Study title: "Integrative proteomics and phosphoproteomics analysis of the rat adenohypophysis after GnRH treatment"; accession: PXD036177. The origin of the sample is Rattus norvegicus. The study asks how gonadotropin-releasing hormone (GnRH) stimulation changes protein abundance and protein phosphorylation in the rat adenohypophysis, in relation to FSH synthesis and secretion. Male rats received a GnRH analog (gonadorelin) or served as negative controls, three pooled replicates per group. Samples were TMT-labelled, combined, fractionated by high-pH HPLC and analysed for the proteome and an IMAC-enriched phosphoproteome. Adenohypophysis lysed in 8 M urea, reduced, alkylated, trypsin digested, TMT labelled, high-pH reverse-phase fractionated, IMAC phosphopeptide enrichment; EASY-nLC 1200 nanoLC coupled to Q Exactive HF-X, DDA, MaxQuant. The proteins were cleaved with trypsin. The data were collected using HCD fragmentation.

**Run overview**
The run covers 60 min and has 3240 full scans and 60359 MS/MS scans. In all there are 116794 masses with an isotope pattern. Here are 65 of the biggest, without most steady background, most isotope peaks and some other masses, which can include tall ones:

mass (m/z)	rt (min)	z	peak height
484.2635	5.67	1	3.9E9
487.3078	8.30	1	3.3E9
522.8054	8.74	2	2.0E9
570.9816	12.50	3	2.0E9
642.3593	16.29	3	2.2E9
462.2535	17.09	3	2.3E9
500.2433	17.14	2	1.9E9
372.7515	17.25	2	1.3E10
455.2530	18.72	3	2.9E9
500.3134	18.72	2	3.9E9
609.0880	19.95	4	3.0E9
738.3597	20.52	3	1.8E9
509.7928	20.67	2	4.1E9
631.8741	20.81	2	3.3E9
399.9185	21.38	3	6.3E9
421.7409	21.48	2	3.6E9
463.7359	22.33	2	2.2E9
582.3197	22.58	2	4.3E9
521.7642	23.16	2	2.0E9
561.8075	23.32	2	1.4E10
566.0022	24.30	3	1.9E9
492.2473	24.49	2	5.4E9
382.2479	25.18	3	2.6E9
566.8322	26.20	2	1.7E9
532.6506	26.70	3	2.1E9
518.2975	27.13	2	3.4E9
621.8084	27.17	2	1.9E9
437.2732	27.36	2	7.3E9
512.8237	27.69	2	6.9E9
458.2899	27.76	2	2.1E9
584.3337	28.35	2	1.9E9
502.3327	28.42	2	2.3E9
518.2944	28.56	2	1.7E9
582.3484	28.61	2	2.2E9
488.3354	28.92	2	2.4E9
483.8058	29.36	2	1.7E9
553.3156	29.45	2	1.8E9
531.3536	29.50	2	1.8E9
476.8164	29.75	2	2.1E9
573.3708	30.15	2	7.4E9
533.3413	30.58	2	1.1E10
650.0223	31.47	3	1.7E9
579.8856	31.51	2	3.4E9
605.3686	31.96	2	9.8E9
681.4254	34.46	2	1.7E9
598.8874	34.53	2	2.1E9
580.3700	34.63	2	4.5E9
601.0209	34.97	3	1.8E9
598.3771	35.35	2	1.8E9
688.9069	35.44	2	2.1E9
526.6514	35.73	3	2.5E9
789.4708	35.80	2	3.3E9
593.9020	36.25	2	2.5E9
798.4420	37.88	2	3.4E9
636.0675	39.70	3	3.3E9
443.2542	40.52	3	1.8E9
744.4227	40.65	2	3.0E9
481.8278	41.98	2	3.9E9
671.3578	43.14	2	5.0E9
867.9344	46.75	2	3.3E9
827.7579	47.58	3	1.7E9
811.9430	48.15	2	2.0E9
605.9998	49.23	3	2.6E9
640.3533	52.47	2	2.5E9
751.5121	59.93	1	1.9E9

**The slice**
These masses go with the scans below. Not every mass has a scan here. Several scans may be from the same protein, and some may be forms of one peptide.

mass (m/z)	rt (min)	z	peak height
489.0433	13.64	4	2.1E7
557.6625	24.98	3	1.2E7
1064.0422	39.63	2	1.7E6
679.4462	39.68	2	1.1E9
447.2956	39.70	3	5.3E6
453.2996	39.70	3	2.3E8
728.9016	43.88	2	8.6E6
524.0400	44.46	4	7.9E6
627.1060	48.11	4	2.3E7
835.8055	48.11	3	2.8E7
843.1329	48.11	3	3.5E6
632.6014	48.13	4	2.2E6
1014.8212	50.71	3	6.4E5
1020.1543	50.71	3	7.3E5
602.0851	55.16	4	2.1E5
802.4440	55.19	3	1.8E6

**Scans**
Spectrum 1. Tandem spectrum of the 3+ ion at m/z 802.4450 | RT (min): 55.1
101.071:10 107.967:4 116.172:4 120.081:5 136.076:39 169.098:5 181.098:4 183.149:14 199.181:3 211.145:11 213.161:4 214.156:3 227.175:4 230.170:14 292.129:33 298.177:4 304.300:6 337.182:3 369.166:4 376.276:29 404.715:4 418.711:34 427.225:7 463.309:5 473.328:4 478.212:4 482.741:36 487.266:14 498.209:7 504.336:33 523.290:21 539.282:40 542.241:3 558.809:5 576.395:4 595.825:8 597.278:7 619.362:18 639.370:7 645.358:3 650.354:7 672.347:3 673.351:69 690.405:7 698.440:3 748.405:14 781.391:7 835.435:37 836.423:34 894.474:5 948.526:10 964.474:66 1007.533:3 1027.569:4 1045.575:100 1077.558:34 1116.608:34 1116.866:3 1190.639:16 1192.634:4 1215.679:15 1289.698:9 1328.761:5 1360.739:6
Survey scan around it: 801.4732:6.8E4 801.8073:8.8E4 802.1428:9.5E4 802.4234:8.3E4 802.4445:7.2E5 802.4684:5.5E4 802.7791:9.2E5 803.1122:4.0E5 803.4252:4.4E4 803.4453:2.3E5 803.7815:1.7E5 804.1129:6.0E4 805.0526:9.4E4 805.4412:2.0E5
Suggested sequence: (tmt)-DAAWYQLLVAPLSEDQK(tmt)
P(correct): 0.99
Interpreted peaks: y1 376.276, y2 504.336, y3 619.362, y4 748.405, y5 835.435, y6 948.526, y7 1045.575, y7(2+) 523.290, y8 1116.608, y8(2+) 558.809, y9 1215.679, y10 1328.761, b3 487.266, b4 673.351, b5 836.423, b6 964.474, b7 1077.558, b8 1190.639, b9 1289.698, b10 1360.739, y7-18 1027.569, a4 645.358, int(AP) 169.098, int(PL-28) 183.149, int(LL-28) 199.181, int(PL) 211.145, int(LV) 213.161, int(LL) 227.175, int(YQ) 292.129, int(PLS) 298.177, int(WYQ) 478.212, Q immonium 101.071, Y immonium 136.076, tag ion 230.170

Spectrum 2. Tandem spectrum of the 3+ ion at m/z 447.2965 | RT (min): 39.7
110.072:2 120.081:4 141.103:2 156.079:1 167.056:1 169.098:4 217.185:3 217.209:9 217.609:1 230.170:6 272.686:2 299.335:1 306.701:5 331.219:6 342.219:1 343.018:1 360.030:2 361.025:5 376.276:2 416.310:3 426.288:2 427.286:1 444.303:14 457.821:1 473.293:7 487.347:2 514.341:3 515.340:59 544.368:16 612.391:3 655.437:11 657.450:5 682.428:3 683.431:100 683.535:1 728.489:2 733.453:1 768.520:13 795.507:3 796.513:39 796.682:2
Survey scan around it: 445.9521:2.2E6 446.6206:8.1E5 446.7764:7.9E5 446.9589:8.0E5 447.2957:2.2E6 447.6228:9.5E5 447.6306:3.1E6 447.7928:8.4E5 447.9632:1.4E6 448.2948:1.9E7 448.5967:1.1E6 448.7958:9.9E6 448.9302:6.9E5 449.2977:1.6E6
Suggested sequence: (tmt)-TIAPALVS(-h2o)K(tmt)
P(correct): 0.90
Interpreted peaks: y1 376.276, y3 544.368, y3(2+) 272.686, y4 657.450, y5 728.489, b1 331.219, b2 444.303, b3 515.340, b4 612.391, b5 683.431, b6 796.513, y2-18 427.286, b2-18 426.288, a2 416.310, a3 487.347, a5 655.437, a6 768.520, int(AP-28) 141.103, int(AP) 169.098, tag ion 230.170

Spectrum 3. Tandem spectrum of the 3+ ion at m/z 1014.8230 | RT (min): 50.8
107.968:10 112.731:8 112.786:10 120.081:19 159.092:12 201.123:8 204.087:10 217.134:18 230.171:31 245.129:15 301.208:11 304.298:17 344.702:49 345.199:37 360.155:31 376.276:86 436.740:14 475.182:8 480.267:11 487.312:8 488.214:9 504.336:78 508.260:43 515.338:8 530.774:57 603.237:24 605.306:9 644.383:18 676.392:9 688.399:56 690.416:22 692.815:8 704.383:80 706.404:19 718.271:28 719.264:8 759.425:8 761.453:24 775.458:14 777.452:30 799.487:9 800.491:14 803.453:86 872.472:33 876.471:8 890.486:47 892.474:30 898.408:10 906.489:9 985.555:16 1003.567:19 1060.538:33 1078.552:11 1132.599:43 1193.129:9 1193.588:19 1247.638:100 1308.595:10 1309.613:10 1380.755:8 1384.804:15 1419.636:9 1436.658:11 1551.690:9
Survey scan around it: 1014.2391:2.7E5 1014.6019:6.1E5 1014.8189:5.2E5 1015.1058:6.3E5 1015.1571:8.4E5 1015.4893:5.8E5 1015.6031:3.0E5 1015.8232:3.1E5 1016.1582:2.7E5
Suggested sequence: (tmt)-DYPVVSIEDPFDQDDWDAW(ox)QK(tmt)
P(correct): 0.45
Other contenders: (tmt)-DYPVVSIEDPFDQDDW(ox)DAWQK(tmt) (prob. 0.20)
Interpreted peaks (top candidate): y1 376.276, y2 504.336, y3 706.404, y4 777.452, y5 892.474, y6 1078.552, y7 1193.588, y8 1308.595, y9 1436.658, y10 1551.690, y12(2+) 898.408, b1 345.199, b2 508.260, b3 605.306, b4 704.383, b5 803.453, b6 890.486, b7 1003.567, b8 1132.599, b9 1247.638, y2-17 487.312, y3-18 688.399, y6-18 1060.538, y6-18(2+) 530.774, y9-17 1419.636, b6-18 872.472, b7-18 985.555, a2 480.267, a4 676.392, a5 775.458, int(SI) 201.123, int(PF-28) 217.134, int(PF) 245.129, int(DPF) 360.155, int(DPFD) 475.182, int(PFDQ) 488.214, int(PFDQD) 603.237, int(PFDQDD) 718.271, F immonium 120.081, W immonium 159.092, tag ion 230.171

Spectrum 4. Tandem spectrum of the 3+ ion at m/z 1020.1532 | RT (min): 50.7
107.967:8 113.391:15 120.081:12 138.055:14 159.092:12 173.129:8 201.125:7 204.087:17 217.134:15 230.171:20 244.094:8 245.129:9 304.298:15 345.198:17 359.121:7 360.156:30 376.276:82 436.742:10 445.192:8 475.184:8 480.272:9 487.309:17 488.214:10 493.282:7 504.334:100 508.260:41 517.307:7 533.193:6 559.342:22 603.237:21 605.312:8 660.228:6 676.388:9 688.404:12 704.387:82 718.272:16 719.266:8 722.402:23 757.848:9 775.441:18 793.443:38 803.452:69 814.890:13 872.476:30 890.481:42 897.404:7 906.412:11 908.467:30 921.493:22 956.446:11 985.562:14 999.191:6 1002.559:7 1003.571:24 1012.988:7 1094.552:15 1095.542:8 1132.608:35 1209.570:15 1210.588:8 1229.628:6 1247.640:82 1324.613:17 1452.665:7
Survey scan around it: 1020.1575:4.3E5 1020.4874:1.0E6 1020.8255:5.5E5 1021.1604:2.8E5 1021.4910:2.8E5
Suggested sequence: (tmt)-DYPVVSIEDPFDQDDWDAW(diox)QK(tmt)
P(correct): 0.90
Interpreted peaks: y1 376.276, y2 504.334, y3 722.402, y4 793.443, y5 908.467, y6 1094.552, y7 1209.570, y8 1324.613, y9 1452.665, y12(2+) 906.412, b1 345.198, b2 508.260, b3 605.312, b4 704.387, b5 803.452, b6 890.481, b7 1003.571, b8 1132.608, b9 1247.640, y2-17 487.309, y12-18(2+) 897.404, b6-18 872.476, b7-18 985.562, b9-18 1229.628, a2 480.272, a4 676.388, int(SI-28) 173.129, int(SI) 201.125, int(PF-28) 217.134, int(DQ) 244.094, int(PF) 245.129, int(DQD) 359.121, int(DPF) 360.156, int(SIED) 445.192, int(DPFD) 475.184, int(PFDQ) 488.214, int(PFDQDD) 718.272, F immonium 120.081, W immonium 159.092, tag ion 230.171

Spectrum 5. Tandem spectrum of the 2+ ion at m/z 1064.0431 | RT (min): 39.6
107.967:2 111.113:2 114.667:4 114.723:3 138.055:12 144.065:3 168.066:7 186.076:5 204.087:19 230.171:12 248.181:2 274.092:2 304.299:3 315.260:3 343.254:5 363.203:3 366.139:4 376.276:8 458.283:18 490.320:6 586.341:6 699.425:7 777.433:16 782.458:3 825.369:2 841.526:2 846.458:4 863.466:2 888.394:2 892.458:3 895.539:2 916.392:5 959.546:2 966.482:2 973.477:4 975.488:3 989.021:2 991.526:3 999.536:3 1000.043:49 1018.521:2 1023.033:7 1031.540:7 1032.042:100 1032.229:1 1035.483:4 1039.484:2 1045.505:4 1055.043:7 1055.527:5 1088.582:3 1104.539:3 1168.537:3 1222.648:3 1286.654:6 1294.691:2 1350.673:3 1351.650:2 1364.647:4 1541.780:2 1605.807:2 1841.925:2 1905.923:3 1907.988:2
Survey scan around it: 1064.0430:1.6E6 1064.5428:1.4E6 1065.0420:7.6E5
Suggested sequence: (tmt)-IDQLM(ox)IEM(ox)DGTENK(tmt)
P(correct): 0.99
Interpreted peaks: y1 376.276, y2 490.320, y5 777.433, y6 892.458, y8 1168.537, b1 343.254, b2 458.283, b3 586.341, b4 699.425, b5 846.458, b6 959.546, b7 1088.582, y8-64 1104.539, y12-64 1605.807, b5-64 782.458, b9-64 1286.654, a1 315.260, prec-64(2+) 1032.042, prec-18(2+) 1055.043, prec-17(2+) 1055.527, tag ion 230.171

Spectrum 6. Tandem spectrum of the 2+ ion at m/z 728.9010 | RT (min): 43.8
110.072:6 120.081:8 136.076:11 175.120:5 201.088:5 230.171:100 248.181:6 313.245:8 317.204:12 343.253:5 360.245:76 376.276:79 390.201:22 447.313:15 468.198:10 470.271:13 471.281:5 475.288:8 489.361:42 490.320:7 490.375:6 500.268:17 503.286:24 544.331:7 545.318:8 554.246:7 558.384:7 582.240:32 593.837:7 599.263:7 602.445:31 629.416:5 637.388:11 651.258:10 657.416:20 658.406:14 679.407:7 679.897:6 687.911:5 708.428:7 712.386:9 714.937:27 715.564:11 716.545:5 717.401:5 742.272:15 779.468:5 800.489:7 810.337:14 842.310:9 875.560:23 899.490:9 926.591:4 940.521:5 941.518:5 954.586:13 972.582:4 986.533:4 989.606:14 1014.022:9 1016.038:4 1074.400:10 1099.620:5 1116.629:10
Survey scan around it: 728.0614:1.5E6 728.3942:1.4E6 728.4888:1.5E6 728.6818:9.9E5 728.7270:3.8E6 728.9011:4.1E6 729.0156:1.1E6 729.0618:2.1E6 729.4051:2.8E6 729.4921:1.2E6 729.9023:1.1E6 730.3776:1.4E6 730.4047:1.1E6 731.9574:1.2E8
Suggested sequence: (tmt)-SC(triox)NC(cam)LLLK(tmt)
P(correct): 0.90
Interpreted peaks: y1 376.276, y2 489.361, y3 602.445, y5 875.560, y6 989.606, b1 317.204, b2 468.198, b3 582.240, b4 742.272, y6-17 972.582, a3 554.246, tag ion 230.171

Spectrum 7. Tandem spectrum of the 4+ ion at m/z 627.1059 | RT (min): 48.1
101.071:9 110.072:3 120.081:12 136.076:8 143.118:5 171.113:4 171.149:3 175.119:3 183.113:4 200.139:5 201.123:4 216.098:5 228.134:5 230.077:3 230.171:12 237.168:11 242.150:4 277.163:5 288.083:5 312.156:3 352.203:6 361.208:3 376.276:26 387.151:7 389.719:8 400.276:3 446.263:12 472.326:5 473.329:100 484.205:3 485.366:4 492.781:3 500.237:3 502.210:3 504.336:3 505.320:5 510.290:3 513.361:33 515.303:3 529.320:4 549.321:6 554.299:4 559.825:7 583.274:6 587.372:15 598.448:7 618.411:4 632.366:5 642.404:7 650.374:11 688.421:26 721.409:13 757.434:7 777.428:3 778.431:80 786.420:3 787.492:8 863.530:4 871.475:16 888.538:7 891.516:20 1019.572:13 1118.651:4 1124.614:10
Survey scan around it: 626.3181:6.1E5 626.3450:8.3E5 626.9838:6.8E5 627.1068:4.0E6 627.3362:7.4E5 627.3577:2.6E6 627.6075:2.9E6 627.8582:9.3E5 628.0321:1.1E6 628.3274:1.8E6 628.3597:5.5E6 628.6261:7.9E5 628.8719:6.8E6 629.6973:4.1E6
Suggested sequence: (tmt)-FTATAGIQVVGDDLTVTNPK(tmt)
P(correct): 0.99
Interpreted peaks: y1 376.276, y2 473.329, y2(2+) 237.168, y3 587.372, y4 688.421, y5 787.492, y6 888.538, b3 549.321, b4 650.374, b5 721.409, b6 778.431, b7 891.516, b8 1019.572, b9 1118.651, b4-18 632.366, int(GI-28) 143.118, int(GI) 171.113, int(TV-18) 183.113, int(QV-28) 200.139, int(TV) 201.123, int(TN) 216.098, int(QV) 228.134, int(IQ) 242.150, int(GDD) 288.083, int(VGDD) 387.151, Q immonium 101.071, F immonium 120.081, tag ion 230.171

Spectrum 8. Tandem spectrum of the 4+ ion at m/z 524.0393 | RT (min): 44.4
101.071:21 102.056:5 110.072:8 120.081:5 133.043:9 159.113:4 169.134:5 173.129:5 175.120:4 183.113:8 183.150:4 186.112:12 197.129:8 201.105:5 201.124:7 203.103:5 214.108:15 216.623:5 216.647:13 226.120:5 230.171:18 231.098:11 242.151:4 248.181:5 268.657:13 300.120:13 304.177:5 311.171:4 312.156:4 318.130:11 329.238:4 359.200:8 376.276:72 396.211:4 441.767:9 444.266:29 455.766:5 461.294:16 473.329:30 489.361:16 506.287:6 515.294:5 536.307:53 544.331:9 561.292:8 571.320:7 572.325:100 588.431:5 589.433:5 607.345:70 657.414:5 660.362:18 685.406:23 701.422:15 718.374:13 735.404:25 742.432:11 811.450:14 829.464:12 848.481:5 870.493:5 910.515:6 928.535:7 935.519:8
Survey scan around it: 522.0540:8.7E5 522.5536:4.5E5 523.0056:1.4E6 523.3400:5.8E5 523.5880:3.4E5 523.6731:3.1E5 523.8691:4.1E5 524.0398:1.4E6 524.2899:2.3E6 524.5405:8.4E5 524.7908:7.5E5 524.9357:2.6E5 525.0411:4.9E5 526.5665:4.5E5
Suggested sequence: (tmt)-VN(deam)QIGSVTESLQAC(cam)K(tmt)
P(correct): 0.80
Other contenders: (tmt)-VN(deam)QIGSVTESIQAC(cam)K(tmt) (prob. 0.15)
Interpreted peaks (top candidate): y1 376.276, y2 536.307, y2(2+) 268.657, y3 607.345, y3(2+) 304.177, y4 735.404, y5 848.481, y6 935.519, b1 329.238, b2 444.266, b3 572.325, b4 685.406, b5 742.432, b6 829.464, b7 928.535, y4-17 718.374, b6-18 811.450, b7-18 910.515, a3 544.331, a4 657.414, int(VT-28) 173.129, int(VT-18) 183.113, int(VT) 201.124, int(TE-28) 203.103, int(TE) 231.098, int(QI) 242.151, int(TES-18) 300.120, int(TES) 318.130, Q immonium 101.071, E immonium 102.056, C(cam) immonium 133.043, tag ion 230.171

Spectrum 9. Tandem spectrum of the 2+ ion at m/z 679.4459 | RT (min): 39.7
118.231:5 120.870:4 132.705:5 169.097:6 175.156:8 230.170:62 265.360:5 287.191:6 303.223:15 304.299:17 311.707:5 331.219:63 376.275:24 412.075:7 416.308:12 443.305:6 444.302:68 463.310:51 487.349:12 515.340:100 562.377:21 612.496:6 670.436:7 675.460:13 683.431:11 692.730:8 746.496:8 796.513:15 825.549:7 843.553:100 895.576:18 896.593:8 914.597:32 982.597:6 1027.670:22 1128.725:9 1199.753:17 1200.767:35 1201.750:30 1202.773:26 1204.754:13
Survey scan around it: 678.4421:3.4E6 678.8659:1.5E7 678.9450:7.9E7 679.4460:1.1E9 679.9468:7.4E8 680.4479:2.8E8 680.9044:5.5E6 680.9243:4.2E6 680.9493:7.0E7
Relative to scan 2, this peptide measures about 18.01 Da heavier. The peaks in common include scan 2's b1, b2, b3, b5, b6 and y1. Shifted by that mass: that scan's y3 to 562.377, y4 to 675.460, y5 to 746.496.
Suggested sequence: (tmt)-TIAPALVSK(tmt)
P(correct): 0.99
Interpreted peaks: y1 376.275, y2 463.310, y3 562.377, y4 675.460, y5 746.496, y6 843.553, y7 914.597, y8 1027.670, b1 331.219, b2 444.302, b3 515.340, b5 683.431, b6 796.513, b7 895.576, y6-18 825.549, a1 303.223, a2 416.308, a3 487.349, prec-18(2+) 670.436, int(AP) 169.097, tag ion 230.170

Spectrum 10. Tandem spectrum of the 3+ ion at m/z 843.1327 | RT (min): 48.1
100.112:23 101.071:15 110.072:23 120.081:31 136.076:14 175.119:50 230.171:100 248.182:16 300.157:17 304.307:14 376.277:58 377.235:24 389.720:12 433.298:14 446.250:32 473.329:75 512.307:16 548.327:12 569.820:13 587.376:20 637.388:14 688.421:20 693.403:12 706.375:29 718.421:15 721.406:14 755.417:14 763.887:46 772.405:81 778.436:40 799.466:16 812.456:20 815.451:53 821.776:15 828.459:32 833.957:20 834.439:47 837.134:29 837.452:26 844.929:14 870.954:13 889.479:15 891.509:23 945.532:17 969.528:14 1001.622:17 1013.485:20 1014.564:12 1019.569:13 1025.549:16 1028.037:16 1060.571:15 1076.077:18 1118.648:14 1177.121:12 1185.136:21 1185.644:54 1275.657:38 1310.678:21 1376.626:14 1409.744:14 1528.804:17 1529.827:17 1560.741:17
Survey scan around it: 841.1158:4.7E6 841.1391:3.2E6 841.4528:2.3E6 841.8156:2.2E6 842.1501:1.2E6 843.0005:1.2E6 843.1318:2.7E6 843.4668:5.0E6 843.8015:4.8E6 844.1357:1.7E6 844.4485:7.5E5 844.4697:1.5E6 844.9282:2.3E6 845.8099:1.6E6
Relative to scan 7, this peptide measures about 21.98 Da heavier. Shared peaks include that scan's b6, b7, b8, b9, y1, y2, y3 and y4.
Suggested sequence: (tmt)-FTATAGIQVVGDDLTVTNPK(tmt) plus a sodium ion in place of a proton (+21.982 Da), site not determined
P(correct): 0.90
Interpreted peaks: y1 376.277, y2 473.329, y3 587.376, y4 688.421, y7 1001.622, y10 1310.678, y11 1409.744, y18(2+) 1025.549, y19(2+) 1076.077, b1 377.235, b5 721.406, b6 778.436, b7 891.509, b8 1019.569, b9 1118.648, prec-18(3+) 837.134, prec-17(3+) 837.452, Q immonium 101.071, F immonium 120.081, tag ion 230.171

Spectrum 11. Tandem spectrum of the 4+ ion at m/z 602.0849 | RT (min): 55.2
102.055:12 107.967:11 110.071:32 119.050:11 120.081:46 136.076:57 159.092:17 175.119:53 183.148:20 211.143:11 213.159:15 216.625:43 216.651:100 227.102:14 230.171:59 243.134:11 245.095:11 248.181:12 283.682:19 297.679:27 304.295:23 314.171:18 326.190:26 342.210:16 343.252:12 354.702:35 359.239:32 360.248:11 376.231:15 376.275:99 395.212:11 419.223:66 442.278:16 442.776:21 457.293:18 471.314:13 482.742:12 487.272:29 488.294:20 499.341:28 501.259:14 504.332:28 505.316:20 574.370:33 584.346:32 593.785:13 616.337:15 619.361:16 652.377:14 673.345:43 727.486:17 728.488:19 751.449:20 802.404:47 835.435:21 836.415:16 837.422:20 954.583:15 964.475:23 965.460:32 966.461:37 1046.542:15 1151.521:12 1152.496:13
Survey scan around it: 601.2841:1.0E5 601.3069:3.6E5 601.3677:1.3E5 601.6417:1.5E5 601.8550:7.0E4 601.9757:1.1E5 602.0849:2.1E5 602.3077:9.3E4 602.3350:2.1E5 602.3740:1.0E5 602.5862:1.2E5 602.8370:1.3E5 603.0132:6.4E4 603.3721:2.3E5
Same neutral mass as scan 1, at another charge and at about the same time. The peaks in common include that scan's b3, b4, b5, b6, y1, y2, y3 and y5.
Suggested sequence: (tmt)-DAAWYQLLVAPLSEDQK(tmt)
P(correct): 0.99
Interpreted peaks: y1 376.275, y2 504.332, y3 619.361, y5 835.435, b3 487.272, b4 673.345, b5 836.415, b6 964.475, E immonium 102.055, Y immonium 136.076, W immonium 159.092, tag ion 230.171

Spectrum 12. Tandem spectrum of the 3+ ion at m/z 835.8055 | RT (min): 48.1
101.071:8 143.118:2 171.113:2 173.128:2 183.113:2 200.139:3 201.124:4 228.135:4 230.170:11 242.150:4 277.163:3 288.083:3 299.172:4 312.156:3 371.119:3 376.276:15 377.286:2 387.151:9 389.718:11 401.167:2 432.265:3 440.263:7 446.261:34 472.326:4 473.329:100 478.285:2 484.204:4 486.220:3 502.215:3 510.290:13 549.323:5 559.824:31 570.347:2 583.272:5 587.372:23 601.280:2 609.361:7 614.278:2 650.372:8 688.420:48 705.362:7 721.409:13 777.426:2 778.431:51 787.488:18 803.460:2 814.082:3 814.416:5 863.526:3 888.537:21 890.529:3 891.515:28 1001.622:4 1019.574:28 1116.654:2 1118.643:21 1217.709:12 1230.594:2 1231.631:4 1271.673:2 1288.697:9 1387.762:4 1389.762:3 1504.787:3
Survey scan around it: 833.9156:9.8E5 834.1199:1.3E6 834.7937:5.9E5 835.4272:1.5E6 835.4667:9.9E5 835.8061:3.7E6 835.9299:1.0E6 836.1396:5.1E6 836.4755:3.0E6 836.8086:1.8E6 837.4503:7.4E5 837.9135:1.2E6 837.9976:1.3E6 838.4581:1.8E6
The same neutral mass as scan 7, in a different charge state and at about the same time. Shared peaks include that scan's b8, b9, y1, y2, y3, y4, y5 and y6.
Suggested sequence: (tmt)-FTATAGIQVVGDDLTVTNPK(tmt)
P(correct): 0.99
Interpreted peaks: y1 376.276, y2 473.329, y3 587.372, y4 688.420, y5 787.488, y6 888.537, y7 1001.622, y8 1116.654, y10 1288.697, y11 1387.762, b2 478.285, b3 549.323, b4 650.372, b5 721.409, b6 778.431, b7 891.515, b8 1019.574, b9 1118.643, b10 1217.709, b12 1389.762, b13 1504.787, y3-17 570.347, y10-17 1271.673, int(GI-28) 143.118, int(GI) 171.113, int(TV-28) 173.128, int(TV-18) 183.113, int(QV-28) 200.139, int(TV) 201.124, int(QV) 228.135, int(IQ) 242.150, int(GDD) 288.083, int(GIQ) 299.172, int(VGDD) 387.151, int(GDDL) 401.167, Q immonium 101.071, tag ion 230.170

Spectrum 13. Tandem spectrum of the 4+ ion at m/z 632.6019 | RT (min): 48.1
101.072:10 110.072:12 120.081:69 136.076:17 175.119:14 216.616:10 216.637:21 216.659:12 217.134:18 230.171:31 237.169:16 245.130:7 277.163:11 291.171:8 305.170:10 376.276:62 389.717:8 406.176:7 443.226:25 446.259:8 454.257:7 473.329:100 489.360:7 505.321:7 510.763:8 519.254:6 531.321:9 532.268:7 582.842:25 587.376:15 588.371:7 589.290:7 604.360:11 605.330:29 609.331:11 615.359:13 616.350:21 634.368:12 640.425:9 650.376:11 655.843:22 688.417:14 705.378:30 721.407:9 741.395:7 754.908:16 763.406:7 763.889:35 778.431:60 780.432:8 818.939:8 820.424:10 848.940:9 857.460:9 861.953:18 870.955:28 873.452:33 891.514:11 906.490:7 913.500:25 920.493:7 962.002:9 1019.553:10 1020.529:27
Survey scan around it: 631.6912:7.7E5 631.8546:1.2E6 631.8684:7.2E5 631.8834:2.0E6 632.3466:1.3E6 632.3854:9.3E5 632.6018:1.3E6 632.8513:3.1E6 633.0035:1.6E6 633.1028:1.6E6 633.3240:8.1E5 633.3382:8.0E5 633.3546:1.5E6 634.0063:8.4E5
The same neutral mass as scan 10, in a different charge state and at about the same time. The peaks in common include scan 10's b5, b6, b7, y1, y2, y3 and y4.
Suggested sequence: (tmt)-FTATAGIQVVGDDLTVTNPK(tmt), carrying a sodium ion in place of a proton (+21.982 Da) at an undetermined site
P(correct): 0.90
Interpreted peaks: y1 376.276, y2 473.329, y2(2+) 237.169, y3 587.376, y4 688.417, y10(2+) 655.843, y11(2+) 705.378, y12(2+) 754.908, y13(2+) 818.939, b4 650.376, b5 721.407, b6 778.431, b7 891.514, b3-18 531.321, Q immonium 101.072, F immonium 120.081, tag ion 230.171

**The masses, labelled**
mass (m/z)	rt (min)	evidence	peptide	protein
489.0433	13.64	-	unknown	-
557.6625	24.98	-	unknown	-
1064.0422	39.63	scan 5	(tmt)-IDQLM(ox)IEM(ox)DGTENK(tmt)	Eno1
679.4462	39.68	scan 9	(tmt)-TIAPALVSK(tmt)	Eno1
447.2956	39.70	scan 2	(tmt)-TIAPALVS(-h2o)K(tmt)	Eno1
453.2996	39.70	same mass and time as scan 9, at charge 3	(tmt)-TIAPALVSK(tmt)	Eno1
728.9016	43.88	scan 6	(tmt)-SC(triox)NC(cam)LLLK(tmt)	Eno1
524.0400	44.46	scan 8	(tmt)-VN(deam)QIGSVTESLQAC(cam)K(tmt) (I or L uncertain)	Eno1 (or a close relative)
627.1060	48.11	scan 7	(tmt)-FTATAGIQVVGDDLTVTNPK(tmt)	Eno1
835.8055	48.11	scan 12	(tmt)-FTATAGIQVVGDDLTVTNPK(tmt)	Eno1
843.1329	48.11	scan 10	(tmt)-FTATAGIQVVGDDLTVTNPK(tmt) plus a sodium ion in place of a proton (+21.982 Da), site not determined	Eno1
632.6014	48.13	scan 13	(tmt)-FTATAGIQVVGDDLTVTNPK(tmt) with a sodium ion in place of a proton (+21.982 Da) (unlocalised)	Eno1
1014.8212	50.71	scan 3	(tmt)-DYPVVSIEDPFDQDDWDAW(ox)QK(tmt) (only a guess)	Eno1, if the peptide is right
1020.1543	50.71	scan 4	(tmt)-DYPVVSIEDPFDQDDWDAW(diox)QK(tmt)	Eno1
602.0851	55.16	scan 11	(tmt)-DAAWYQLLVAPLSEDQK(tmt)	Ipo8
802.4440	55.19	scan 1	(tmt)-DAAWYQLLVAPLSEDQK(tmt)	Ipo8

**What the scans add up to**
- Scans 2, 4, 5, 6, 7, 8, 9, 10, 12 and 13: 6 peptides of Alpha-enolase (Eno1, P04764). These scans cover residues 72-80, 90-103, 286-326 and 336-358 of its 434 residues. 1 of the peptides could also come from a close relative. Scan 3 may belong here too.